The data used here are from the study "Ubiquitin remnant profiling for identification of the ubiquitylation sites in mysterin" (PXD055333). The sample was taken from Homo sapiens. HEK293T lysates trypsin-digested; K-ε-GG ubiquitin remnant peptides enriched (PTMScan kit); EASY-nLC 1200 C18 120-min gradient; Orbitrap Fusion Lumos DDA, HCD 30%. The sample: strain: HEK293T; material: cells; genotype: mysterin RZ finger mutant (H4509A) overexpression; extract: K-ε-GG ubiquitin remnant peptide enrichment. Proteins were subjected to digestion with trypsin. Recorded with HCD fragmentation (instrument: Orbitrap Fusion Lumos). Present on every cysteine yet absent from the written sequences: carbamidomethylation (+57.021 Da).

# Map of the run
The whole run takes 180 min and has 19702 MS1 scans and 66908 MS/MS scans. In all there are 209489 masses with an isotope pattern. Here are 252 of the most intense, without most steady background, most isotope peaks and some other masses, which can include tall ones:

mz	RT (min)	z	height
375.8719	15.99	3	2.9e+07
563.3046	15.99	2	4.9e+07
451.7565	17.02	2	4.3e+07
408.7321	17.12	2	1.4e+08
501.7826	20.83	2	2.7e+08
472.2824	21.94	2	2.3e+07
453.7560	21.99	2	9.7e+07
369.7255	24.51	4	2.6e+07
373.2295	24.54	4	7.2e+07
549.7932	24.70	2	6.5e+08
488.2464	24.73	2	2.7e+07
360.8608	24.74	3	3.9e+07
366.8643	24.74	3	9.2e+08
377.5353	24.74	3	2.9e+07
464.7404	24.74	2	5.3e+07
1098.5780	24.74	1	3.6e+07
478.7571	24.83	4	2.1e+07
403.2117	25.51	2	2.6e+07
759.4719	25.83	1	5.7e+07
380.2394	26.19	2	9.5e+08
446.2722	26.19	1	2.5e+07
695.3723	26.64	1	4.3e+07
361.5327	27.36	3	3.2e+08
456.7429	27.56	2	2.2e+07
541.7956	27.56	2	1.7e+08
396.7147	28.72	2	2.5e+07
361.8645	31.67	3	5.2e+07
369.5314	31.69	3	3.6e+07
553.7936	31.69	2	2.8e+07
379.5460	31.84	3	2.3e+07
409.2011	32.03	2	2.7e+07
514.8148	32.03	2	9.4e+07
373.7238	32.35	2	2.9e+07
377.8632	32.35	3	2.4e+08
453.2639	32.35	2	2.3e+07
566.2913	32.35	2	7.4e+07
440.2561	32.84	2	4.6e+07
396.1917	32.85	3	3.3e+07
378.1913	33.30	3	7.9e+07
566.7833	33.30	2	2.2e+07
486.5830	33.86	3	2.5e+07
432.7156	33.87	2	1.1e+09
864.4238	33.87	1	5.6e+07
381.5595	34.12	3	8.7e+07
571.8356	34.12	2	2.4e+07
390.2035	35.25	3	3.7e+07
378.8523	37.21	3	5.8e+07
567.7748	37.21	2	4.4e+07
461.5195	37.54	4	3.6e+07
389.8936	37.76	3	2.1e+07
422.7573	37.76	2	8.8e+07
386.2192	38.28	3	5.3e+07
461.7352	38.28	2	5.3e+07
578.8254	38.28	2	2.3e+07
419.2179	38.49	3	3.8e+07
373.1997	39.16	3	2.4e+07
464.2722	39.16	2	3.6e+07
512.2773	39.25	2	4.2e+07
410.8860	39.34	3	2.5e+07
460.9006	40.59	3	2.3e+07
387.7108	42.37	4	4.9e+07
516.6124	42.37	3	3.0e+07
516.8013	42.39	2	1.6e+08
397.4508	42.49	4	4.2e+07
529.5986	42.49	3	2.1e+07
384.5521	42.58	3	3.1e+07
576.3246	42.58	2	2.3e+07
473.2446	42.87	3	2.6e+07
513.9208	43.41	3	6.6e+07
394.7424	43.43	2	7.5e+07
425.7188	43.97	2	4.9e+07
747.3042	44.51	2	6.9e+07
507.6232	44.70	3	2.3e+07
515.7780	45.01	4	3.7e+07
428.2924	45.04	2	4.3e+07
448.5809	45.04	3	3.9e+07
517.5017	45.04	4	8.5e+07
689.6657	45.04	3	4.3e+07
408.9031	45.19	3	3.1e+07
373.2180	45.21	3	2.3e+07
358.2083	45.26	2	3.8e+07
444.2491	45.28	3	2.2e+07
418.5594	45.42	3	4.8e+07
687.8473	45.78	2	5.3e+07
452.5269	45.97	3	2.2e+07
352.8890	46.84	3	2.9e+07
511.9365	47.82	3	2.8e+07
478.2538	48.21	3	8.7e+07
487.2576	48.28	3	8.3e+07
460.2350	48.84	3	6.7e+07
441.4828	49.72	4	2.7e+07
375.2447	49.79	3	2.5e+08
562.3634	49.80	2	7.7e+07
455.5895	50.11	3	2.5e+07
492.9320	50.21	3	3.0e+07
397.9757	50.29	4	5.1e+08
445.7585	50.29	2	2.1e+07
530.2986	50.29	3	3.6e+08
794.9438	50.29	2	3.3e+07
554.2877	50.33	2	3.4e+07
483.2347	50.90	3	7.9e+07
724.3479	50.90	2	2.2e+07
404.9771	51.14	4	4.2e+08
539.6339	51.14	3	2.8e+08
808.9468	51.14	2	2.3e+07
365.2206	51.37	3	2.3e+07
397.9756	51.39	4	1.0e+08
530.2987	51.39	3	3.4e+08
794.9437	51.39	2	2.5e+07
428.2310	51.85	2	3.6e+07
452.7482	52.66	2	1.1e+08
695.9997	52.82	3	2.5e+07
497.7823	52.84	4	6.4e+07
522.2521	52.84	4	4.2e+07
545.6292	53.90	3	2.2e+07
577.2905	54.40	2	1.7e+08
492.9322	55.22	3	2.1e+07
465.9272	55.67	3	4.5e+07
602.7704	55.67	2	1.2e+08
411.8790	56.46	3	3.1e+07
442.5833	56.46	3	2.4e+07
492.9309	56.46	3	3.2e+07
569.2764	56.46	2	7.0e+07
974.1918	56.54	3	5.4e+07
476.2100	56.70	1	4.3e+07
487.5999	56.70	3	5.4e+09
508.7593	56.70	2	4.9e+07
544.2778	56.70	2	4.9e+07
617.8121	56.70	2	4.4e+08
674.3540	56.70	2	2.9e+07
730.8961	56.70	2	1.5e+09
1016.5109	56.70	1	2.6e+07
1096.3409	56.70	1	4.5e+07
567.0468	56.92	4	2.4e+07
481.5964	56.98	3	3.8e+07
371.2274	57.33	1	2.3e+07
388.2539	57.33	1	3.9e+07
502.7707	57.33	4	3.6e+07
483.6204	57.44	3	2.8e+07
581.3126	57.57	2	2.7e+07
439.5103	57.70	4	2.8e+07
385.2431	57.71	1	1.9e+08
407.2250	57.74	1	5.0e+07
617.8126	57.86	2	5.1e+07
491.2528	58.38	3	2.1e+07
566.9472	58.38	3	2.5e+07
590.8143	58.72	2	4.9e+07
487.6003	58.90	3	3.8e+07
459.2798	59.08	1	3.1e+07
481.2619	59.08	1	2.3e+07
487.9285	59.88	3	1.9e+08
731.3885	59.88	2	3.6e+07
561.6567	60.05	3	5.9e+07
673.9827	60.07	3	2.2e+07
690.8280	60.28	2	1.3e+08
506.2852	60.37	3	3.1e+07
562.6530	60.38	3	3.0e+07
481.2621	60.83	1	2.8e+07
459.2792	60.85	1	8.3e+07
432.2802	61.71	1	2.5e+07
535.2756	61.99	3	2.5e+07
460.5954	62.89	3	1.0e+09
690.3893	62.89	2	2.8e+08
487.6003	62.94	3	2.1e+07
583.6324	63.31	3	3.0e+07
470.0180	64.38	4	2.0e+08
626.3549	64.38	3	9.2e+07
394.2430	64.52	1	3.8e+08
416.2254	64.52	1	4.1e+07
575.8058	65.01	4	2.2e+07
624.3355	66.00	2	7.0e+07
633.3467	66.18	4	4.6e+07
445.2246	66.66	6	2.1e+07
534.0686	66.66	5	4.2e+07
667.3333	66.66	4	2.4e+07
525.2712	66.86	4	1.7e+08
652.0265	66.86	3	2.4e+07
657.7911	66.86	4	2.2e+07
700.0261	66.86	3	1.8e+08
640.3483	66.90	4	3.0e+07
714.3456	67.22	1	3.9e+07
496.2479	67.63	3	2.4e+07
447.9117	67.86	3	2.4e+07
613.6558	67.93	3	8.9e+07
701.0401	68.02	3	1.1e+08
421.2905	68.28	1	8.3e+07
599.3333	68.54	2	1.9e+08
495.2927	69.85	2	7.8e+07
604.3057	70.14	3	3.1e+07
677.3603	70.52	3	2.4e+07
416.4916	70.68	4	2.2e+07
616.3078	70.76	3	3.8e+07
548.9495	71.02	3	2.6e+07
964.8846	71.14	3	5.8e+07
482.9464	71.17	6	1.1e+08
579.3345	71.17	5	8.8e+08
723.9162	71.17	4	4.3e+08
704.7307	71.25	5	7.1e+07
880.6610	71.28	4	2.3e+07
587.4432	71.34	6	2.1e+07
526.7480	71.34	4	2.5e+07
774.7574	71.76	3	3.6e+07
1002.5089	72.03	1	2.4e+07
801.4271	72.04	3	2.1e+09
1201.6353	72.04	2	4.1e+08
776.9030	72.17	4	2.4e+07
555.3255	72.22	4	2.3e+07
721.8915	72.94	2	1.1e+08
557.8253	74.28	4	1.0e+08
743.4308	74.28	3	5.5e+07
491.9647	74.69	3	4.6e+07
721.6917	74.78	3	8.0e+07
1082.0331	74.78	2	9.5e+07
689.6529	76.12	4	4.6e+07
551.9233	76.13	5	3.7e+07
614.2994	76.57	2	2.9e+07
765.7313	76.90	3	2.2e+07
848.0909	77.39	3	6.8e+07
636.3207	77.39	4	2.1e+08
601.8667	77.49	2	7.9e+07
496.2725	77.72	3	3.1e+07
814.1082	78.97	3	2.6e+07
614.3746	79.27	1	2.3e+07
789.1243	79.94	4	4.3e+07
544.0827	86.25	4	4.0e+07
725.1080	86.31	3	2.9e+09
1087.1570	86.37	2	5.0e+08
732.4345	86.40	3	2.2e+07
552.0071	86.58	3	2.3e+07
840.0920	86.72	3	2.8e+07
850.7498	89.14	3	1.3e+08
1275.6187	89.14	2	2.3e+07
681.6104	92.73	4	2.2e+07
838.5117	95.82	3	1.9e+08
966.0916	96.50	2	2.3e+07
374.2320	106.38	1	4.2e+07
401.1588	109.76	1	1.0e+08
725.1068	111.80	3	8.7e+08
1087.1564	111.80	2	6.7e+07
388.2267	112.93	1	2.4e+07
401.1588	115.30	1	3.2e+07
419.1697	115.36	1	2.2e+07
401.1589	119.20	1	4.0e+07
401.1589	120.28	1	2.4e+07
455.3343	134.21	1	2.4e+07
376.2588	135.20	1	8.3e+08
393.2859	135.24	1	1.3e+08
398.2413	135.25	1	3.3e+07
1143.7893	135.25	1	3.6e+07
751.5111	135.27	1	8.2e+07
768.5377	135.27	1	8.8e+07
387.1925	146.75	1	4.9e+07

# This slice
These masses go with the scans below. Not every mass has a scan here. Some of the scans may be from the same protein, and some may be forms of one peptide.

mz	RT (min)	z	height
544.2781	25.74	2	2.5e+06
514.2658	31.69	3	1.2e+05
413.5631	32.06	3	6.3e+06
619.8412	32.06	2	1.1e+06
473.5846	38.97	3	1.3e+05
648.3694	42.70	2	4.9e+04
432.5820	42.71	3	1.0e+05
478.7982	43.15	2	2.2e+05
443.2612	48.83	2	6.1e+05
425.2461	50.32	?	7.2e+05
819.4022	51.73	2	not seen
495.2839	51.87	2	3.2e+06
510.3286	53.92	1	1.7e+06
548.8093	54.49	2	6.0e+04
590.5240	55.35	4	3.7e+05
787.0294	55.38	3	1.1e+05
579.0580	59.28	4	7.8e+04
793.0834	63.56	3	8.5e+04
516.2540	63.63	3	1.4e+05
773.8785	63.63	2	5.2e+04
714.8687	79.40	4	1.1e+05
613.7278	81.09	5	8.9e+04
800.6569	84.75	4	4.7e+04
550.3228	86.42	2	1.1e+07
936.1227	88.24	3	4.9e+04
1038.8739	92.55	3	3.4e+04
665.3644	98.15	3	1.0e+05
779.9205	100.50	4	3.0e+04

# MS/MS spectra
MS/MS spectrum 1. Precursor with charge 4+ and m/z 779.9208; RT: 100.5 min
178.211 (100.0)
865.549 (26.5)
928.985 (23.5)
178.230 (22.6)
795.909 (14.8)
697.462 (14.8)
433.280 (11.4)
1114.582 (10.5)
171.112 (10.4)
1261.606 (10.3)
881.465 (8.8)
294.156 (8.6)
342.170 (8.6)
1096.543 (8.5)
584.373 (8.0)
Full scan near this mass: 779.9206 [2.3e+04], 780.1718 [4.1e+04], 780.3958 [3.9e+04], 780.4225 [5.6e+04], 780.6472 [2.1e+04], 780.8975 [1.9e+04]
Annotation:
mz,ion
865.55,y8
697.46,y6
433.28,y8^2
171.11,b2
584.37,y5
Putative peptide: VAVWILEK[GG]YYHDFPVYNPALLNLPK, probability 60%
Source protein: Vang-like protein 2 (VANGL2, Q9ULK5), if the peptide is right

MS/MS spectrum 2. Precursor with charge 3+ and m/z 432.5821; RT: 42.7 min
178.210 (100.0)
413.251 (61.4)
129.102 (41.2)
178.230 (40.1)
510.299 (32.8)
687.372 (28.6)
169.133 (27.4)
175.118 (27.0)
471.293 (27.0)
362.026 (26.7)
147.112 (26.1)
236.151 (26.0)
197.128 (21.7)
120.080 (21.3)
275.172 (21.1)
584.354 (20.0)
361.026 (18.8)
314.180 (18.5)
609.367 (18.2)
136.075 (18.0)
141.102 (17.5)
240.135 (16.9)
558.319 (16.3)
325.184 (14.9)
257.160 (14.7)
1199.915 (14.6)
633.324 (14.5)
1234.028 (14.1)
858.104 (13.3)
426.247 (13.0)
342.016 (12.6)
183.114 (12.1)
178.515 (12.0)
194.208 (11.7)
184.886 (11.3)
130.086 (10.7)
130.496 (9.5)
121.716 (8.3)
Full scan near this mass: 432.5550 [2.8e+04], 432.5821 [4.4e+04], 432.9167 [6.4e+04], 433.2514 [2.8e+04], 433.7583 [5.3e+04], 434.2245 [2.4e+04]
Annotation:
mz,ion
413.25,b3
129.10,y1-18
510.30,b4
687.37,y6
471.29,y4
147.11,y1
236.15,y4^2
275.17,y2
314.18,b2
609.37,b5
558.32,y5
325.18,internal PVQ
257.16,y2-18
130.09,y1-17
Putative peptide: K[GG]AVPVESPVQK, probability 99%
Source protein: Adenosine 3'-phospho 5'-phosphosulfate transporter 1 (SLC35B2, Q8TB61)

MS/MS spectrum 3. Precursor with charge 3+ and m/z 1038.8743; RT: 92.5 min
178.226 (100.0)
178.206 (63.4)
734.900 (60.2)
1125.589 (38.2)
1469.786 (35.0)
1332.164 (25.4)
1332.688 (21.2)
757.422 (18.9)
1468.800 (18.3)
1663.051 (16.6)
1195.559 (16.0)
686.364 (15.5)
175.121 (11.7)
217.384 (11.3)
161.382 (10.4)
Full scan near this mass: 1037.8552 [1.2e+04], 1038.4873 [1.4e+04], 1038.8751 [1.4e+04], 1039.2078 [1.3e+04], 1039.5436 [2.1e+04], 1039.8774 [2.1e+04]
Annotation:
mz,ion
734.90,y12^2
1125.59,y20^2
757.42,y7
1468.80,y12
686.36,y11^2
175.12,y1
Putative peptide: LEPIPEWPPLASCGVPPFQK[GG]PLTSPSR, probability 60%
Source protein: DDB1- and CUL4-associated factor 16 (DCAF16, Q9NXF7), if the peptide is right

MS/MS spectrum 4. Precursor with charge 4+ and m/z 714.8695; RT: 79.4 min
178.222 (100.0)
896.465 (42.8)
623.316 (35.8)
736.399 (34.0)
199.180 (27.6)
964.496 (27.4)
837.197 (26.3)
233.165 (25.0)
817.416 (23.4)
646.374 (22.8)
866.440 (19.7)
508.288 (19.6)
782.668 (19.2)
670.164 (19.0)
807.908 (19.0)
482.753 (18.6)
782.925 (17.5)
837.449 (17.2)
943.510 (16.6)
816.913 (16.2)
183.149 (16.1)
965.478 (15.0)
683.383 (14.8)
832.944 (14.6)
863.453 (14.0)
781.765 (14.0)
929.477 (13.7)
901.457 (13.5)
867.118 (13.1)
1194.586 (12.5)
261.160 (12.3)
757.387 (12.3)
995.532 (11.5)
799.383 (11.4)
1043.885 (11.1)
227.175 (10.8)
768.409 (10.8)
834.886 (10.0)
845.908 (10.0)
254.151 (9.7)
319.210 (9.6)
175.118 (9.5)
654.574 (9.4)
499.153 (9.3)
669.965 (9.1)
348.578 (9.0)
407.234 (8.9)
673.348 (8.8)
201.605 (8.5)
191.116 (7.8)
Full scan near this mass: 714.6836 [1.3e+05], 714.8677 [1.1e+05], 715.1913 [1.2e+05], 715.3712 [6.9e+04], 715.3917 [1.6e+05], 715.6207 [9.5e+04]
Annotation:
mz,ion
896.47,b14^2
623.32,y5
736.40,y6
964.50,y8
233.17,a2
508.29,y4
482.75,y8^2
261.16,b2
175.12,y1
Putative peptide: FIPLYSK[GG]VQRPCTSTPMIDSFVR, probability 90%
Source protein: Ubiquitin carboxyl-terminal hydrolase 10 (USP10, Q14694)

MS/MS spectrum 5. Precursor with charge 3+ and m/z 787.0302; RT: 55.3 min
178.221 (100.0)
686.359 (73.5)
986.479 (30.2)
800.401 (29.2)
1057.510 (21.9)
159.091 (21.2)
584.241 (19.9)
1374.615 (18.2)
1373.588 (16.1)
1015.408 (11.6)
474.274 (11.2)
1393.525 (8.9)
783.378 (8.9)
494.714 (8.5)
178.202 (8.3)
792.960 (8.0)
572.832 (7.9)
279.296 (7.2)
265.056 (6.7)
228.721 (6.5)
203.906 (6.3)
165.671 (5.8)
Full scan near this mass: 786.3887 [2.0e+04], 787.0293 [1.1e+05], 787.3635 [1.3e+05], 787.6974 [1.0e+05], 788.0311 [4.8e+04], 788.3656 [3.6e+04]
Annotation:
mz,ion
686.36,y5
986.48,y7
800.40,y6
1057.51,y8
159.09,imm(W)
1373.59,b13
1015.41,b9
474.27,y3
783.38,y6-17
Putative peptide: MSQSHEDSLTSVAWNPDGK[GG]R, probability 90%
Source protein: WD repeat-containing protein 26 (WDR26, Q9H7D7)

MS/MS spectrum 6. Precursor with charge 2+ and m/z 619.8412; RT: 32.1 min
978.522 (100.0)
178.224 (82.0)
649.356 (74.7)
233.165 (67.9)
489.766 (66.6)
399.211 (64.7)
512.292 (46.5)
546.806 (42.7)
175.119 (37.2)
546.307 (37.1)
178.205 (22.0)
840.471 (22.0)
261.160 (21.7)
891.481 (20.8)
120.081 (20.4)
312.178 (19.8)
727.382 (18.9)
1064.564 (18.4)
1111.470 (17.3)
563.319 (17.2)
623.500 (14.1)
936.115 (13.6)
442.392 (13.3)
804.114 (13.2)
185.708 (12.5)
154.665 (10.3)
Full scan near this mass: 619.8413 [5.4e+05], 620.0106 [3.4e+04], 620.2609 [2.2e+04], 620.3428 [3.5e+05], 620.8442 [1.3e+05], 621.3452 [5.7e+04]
Annotation:
mz,ion
978.52,y7
649.36,y5
233.17,a2
489.77,y7^2
399.21,y3
512.29,y4
546.81,y8^2 isotope
175.12,y1
546.31,y8^2
840.47,b6
261.16,b2
120.08,imm(F)
312.18,y2
727.38,b5
1064.56,b8
Putative peptide: FLSK[GG]HISHR, probability 99%
Source protein: Lysophospholipase D GDPD1 (GDPD1, Q8N9F7)

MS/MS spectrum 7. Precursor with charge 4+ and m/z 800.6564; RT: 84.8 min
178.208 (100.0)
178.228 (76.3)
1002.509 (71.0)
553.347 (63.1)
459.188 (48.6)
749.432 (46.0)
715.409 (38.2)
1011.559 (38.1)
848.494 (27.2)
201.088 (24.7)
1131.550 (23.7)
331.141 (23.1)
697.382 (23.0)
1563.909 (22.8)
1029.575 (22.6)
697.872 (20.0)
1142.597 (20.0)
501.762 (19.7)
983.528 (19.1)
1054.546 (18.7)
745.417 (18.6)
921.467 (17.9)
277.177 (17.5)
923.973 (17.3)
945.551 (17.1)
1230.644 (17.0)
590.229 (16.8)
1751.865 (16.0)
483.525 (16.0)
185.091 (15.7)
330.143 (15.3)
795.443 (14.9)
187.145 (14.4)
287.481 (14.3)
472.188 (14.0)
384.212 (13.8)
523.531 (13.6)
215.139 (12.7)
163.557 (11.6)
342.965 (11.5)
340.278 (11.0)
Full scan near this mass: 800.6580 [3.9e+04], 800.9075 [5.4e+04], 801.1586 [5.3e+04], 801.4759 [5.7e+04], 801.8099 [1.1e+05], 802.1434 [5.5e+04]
Annotation:
mz,ion
553.35,y5
1011.56,b8-18
331.14,b3
697.38,y12^2
1029.58,b8
983.53,y9
1054.55,y10
277.18,y5^2
Putative peptide: GLCFPLVK[GG]ACVFGNEPK[GG]ASDEVPLAPR, probability 30%
Source protein: Adenosine 3'-phospho 5'-phosphosulfate transporter 1 (SLC35B2, Q8TB61), if the peptide is right

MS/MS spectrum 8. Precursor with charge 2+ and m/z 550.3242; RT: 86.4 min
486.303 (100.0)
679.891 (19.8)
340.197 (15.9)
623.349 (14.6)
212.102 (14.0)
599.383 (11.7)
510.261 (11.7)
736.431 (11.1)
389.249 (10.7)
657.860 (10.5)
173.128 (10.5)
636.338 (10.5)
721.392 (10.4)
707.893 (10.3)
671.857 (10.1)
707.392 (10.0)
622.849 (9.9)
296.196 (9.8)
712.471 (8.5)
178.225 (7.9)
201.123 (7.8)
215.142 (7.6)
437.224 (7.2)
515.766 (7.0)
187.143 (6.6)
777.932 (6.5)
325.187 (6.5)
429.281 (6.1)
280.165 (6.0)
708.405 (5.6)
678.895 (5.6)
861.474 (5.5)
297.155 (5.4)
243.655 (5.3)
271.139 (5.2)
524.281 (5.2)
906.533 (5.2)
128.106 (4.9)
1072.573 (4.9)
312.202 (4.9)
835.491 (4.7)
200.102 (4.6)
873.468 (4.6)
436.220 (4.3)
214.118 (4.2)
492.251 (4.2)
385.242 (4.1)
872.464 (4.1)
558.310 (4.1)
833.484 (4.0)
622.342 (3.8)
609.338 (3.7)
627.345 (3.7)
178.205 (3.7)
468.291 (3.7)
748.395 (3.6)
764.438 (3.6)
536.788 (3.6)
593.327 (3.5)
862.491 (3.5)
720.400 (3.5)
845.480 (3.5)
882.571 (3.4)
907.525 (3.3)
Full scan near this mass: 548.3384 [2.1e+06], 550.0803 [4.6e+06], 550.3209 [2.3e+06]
Annotation: none
Putative peptide: none found

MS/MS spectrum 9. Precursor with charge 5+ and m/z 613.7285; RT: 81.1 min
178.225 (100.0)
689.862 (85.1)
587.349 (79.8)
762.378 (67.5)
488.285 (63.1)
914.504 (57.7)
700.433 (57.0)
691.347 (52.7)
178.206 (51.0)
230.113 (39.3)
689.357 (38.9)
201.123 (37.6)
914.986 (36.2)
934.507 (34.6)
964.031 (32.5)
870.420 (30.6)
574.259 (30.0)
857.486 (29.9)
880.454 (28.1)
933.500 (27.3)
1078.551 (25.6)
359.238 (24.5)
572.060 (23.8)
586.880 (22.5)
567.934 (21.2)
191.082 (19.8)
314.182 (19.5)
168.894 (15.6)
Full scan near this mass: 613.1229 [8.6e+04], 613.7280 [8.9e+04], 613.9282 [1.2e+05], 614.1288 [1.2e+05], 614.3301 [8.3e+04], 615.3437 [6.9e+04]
Annotation:
mz,ion
587.35,y5
762.38,b7
488.29,y4
914.50,y16^2
700.43,y6
691.35,b6
230.11,internal TQ
201.12,internal TV
964.03,y17^2
574.26,b5-18
857.49,y15^2
359.24,y3
Putative peptide: KTCTTVAFTQVNSEDK[GG]GALAKLVEAIR, probability 60% / KTCTTVAFTQVNSEDKGALAK[GG]LVEAIR, probability 30%
Too few site-determining ions to place the modification firmly.
Source protein: Large ribosomal subunit protein eL8 (RPL7A, P62424)

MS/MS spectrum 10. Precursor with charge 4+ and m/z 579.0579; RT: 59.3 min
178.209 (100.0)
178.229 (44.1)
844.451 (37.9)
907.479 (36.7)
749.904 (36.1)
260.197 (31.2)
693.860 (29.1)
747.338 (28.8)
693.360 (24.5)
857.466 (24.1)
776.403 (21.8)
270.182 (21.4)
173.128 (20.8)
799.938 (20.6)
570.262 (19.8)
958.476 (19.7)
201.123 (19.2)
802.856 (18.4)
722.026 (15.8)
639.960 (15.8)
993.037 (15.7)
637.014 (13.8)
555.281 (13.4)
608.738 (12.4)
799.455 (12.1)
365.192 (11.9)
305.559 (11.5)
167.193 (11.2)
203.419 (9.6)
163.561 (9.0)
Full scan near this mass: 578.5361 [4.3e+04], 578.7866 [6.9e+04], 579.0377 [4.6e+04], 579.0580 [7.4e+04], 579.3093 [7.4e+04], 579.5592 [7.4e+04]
Annotation:
mz,ion
844.45,y6
907.48,y14^2
749.90,y11^2
693.86,y10^2 isotope
693.36,y10^2
173.13,a2
201.12,b2
555.28,y8^2
Putative peptide: VTEGLTDVILYHQPDDK[GG]KK, probability 45% / VTEGLTDVILYHQPDDKK[GG]K, probability 40%
Too few site-determining ions to place the modification firmly.
Source protein: Heterogeneous nuclear ribonucleoprotein Q (SYNCRIP, O60506)

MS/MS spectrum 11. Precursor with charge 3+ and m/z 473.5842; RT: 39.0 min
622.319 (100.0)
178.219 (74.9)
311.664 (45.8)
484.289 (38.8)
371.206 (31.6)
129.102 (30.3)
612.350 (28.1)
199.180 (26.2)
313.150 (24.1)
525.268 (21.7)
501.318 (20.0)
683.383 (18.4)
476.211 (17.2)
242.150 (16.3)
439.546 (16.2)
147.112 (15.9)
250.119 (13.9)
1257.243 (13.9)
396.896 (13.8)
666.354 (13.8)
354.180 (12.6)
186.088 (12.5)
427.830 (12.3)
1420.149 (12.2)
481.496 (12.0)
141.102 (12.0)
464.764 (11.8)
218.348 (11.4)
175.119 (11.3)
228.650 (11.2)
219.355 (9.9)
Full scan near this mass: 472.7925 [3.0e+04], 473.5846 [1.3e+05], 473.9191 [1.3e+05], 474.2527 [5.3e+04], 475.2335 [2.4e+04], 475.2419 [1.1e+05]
Annotation: none
Putative peptide: not identified

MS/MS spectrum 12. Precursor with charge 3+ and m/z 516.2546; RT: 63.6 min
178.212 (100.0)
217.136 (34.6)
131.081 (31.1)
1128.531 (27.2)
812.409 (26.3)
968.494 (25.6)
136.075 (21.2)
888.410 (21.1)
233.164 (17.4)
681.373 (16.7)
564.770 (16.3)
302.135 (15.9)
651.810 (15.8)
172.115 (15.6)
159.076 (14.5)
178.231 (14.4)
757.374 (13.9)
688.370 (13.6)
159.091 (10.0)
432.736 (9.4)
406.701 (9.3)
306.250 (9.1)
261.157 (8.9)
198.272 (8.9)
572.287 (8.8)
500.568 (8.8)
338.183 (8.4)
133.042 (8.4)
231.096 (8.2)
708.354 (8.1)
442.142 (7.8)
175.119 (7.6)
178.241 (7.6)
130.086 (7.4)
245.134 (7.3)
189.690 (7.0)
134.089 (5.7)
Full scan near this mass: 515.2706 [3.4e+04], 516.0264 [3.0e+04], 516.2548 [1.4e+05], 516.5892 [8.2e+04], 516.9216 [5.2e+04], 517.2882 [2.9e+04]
Annotation:
mz,ion
131.08,a2
1128.53,y8
812.41,y5
968.49,y7
136.08,imm(Y)
681.37,y4
564.77,y8^2
159.08,b2
338.18,y2
133.04,imm(C(cam))
175.12,y1
Putative peptide: SAFLCGVMK[GG]TYR, probability 99%
Source protein: Heterogeneous nuclear ribonucleoprotein Q (SYNCRIP, O60506) (or a close relative)

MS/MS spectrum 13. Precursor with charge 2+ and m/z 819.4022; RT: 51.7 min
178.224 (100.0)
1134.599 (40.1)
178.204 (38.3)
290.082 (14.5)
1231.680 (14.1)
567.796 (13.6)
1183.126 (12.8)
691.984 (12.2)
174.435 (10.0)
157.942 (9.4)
Annotation:
mz,ion
1134.60,y8
290.08,b2
567.80,y8^2
Putative peptide: CELTPLK[GG]YNTER, probability 60%
Source protein: WD repeat-containing protein 26 (WDR26, Q9H7D7), if the peptide is right

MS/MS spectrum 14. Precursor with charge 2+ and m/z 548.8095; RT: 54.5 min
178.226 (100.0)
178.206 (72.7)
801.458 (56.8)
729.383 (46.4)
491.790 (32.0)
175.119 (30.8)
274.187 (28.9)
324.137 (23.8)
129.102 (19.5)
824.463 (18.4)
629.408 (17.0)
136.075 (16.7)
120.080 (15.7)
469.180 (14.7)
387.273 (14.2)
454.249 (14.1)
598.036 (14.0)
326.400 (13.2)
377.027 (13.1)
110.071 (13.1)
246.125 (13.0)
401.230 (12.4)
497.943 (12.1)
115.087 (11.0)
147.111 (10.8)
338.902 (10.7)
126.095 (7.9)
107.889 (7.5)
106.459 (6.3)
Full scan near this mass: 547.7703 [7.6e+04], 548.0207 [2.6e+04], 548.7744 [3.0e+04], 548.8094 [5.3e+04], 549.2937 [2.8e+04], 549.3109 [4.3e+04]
Annotation:
mz,ion
801.46,y6
175.12,y1
274.19,y2
629.41,y4
387.27,y3
401.23,y6^2
Putative peptide: [Gln->pyro-Glu]-QALGDK[GG]IVR, probability 99%
Source protein: Ubiquitin carboxyl-terminal hydrolase 10 (USP10, Q14694)

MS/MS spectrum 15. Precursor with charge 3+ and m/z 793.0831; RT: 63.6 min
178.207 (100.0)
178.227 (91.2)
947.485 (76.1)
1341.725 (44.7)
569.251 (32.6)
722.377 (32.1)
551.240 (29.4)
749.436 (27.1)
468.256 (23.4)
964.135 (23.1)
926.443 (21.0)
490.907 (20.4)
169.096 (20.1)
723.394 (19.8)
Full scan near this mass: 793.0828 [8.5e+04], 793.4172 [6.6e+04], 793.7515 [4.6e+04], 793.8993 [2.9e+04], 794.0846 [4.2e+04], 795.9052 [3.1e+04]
Annotation:
mz,ion
947.49,y8
1341.73,y12
569.25,b5
722.38,y6
551.24,b5-18
468.26,internal PQK[GG]
Putative peptide: HMNSVPQK[GG]PALIPQPTFTEK, probability 60%
Source protein: Nuclear pore complex protein Nup107 (NUP107, P57740), if the peptide is right

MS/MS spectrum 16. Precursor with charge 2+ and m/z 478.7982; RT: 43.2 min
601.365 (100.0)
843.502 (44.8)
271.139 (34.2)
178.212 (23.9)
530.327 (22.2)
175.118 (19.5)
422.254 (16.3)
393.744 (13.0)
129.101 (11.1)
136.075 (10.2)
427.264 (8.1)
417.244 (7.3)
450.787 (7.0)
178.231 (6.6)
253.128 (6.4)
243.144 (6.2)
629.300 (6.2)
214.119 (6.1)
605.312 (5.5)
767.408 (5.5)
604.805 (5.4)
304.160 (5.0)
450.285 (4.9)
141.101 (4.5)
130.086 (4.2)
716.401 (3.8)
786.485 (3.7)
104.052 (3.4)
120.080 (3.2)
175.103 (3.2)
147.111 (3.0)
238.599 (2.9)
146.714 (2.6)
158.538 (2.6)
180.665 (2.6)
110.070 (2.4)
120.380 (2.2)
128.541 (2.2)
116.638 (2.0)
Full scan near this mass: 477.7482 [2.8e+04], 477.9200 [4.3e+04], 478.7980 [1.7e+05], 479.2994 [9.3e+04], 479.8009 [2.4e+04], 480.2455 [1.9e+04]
Annotation:
mz,ion
601.37,y5
843.50,y6
530.33,y4
175.12,y1
422.25,y6^2
427.26,b3
417.24,y3
304.16,y2
Putative peptide: IK[GG]ALLER, probability 95%
Source protein: Heterogeneous nuclear ribonucleoprotein Q (SYNCRIP, O60506) (or a close relative)

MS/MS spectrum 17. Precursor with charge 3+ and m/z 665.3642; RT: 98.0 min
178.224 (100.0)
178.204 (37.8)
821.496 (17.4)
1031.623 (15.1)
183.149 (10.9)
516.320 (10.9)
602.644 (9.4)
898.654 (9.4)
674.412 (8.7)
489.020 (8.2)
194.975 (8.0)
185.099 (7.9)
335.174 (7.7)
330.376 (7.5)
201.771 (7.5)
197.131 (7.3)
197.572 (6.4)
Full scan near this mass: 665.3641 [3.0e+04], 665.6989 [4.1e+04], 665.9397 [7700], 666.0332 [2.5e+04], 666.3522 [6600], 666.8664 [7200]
Annotation:
mz,ion
821.50,y7
1031.62,y9
516.32,y9^2
335.17,y3
Putative peptide: TQK[GG]TDQFPLFLIIMGK, probability 60%
Source protein: FAS-associated factor 1 (FAF1, Q9UNN5), if the peptide is right

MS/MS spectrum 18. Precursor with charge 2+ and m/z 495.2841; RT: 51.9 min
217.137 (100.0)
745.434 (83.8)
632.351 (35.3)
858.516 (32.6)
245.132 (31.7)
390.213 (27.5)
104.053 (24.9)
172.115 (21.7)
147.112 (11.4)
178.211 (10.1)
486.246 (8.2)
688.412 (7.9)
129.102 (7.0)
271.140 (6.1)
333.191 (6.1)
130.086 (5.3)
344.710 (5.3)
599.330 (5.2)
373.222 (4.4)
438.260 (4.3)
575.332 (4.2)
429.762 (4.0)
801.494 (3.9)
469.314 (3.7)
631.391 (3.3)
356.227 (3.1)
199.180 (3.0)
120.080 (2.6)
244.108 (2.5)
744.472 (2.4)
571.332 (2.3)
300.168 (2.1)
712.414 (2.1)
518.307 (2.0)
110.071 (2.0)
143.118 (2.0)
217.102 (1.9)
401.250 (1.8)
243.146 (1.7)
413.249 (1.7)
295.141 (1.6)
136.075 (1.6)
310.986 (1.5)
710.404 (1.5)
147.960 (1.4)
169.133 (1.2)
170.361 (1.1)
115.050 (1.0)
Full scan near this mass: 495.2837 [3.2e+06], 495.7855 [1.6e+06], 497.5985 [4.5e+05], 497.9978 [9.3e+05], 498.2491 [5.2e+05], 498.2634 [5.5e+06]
Annotation:
mz,ion
217.14,a2
745.43,y5
632.35,y4
858.52,y6
245.13,b2
390.21,y3
104.05,imm(M)
147.11,y1
486.25,internal K[GG]GW
129.10,y1-18
333.19,y2
130.09,y1-17
599.33,internal LK[GG]GW
373.22,y5^2
429.76,y6^2
469.31,internal LLK[GG]
356.23,internal LK[GG]
244.11,internal GW
300.17,internal K[GG]G
413.25,internal LK[GG]G
Putative peptide: MLLK[GG]GWK, probability 99%
Source protein: FAS-associated factor 1 (FAF1, Q9UNN5)

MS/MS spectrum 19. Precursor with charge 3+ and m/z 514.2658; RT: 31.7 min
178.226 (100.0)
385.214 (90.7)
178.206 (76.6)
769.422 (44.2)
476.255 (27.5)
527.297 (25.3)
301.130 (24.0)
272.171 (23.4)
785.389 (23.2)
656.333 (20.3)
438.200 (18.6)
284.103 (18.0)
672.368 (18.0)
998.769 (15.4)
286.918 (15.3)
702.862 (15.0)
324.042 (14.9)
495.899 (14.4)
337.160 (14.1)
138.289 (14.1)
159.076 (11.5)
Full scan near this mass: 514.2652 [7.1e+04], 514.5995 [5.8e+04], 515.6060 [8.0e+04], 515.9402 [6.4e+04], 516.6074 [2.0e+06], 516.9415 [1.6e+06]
Annotation:
mz,ion
527.30,b4
272.17,y2
785.39,b6
656.33,b5
Putative peptide: RLQEEEQK[GG]NPR, probability 90%
Source protein: Vang-like protein 2 (VANGL2, Q9ULK5)

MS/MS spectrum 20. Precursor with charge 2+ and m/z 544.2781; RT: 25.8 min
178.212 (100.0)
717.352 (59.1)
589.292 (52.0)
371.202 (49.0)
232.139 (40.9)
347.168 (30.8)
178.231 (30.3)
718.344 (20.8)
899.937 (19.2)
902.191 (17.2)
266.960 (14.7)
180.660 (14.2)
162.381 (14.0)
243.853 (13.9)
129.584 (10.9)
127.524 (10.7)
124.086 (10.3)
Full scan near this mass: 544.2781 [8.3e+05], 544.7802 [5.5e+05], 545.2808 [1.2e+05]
Annotation:
mz,ion
717.35,y7
589.29,y6
371.20,b2
Putative peptide: K[GG]QQGPKNSS, probability 60%
Source protein: Protein KRI1 homolog (KRI1, Q8N9T8), if the peptide is right

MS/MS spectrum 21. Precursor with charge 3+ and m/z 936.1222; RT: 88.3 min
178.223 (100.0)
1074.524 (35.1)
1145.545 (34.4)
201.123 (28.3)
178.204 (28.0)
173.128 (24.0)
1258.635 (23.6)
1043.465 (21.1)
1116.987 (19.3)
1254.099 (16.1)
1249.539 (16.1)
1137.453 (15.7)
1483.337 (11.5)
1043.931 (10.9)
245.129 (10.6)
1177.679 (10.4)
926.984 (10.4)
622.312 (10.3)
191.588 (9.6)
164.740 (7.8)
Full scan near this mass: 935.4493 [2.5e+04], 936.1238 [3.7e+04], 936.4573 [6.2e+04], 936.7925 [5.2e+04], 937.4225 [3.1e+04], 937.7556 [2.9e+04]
Annotation:
mz,ion
1074.52,y8
1145.55,y9
201.12,b2
173.13,a2
1258.64,y10
1254.10,y21^2
Putative peptide: TVVPCDFGLSTEEILAADDK[GG]ELNR, probability 60%
Source protein: Protein KRI1 homolog (KRI1, Q8N9T8), if the peptide is right

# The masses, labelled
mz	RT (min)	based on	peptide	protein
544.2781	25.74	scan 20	K[GG]QQGPKNSS (uncertain)	KRI1, if the peptide is right
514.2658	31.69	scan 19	RLQEEEQK[GG]NPR	VANGL2
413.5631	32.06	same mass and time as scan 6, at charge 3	FLSK[GG]HISHR	GDPD1
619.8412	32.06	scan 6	FLSK[GG]HISHR	GDPD1
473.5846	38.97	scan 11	unknown	-
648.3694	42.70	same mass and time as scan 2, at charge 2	K[GG]AVPVESPVQK	SLC35B2
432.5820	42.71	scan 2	K[GG]AVPVESPVQK	SLC35B2
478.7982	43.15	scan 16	IK[GG]ALLER	SYNCRIP (or a close relative)
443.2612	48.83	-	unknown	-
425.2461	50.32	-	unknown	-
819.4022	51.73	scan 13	CELTPLK[GG]YNTER (uncertain)	WDR26, if the peptide is right
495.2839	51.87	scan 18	MLLK[GG]GWK	FAF1
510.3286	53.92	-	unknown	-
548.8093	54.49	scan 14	[Gln->pyro-Glu]-QALGDK[GG]IVR	USP10
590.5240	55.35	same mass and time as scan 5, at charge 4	MSQSHEDSLTSVAWNPDGK[GG]R	WDR26
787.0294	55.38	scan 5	MSQSHEDSLTSVAWNPDGK[GG]R	WDR26
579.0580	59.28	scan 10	VTEGLTDVILYHQPDDK[GG]KK (site uncertain)	SYNCRIP
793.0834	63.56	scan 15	HMNSVPQK[GG]PALIPQPTFTEK (uncertain)	NUP107, if the peptide is right
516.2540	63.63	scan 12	SAFLCGVMK[GG]TYR	SYNCRIP (or a close relative)
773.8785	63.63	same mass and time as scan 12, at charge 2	SAFLCGVMK[GG]TYR	SYNCRIP (or a close relative)
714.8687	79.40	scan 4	FIPLYSK[GG]VQRPCTSTPMIDSFVR	USP10
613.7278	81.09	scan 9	KTCTTVAFTQVNSEDK[GG]GALAKLVEAIR (site uncertain)	RPL7A
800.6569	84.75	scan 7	GLCFPLVK[GG]ACVFGNEPK[GG]ASDEVPLAPR (only a guess)	SLC35B2, if the peptide is right
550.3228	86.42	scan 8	unknown	-
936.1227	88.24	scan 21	TVVPCDFGLSTEEILAADDK[GG]ELNR (uncertain)	KRI1, if the peptide is right
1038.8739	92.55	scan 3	LEPIPEWPPLASCGVPPFQK[GG]PLTSPSR (uncertain)	DCAF16, if the peptide is right
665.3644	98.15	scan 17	TQK[GG]TDQFPLFLIIMGK (uncertain)	FAF1, if the peptide is right
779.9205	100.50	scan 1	VAVWILEK[GG]YYHDFPVYNPALLNLPK (uncertain)	VANGL2, if the peptide is right

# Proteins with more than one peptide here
- Scans 4 and 14: 2 peptides of Ubiquitin carboxyl-terminal hydrolase 10 (USP10, Q14694). These scans cover residues 445-467 and 483-491 of its 798 residues.
- Scans 10, 12 and 16: 3 peptides of Heterogeneous nuclear ribonucleoprotein Q (SYNCRIP, O60506). These scans cover residues 92-103, 124-130 and 266-284 of its 623 residues. 2 of the peptides could also come from a close relative.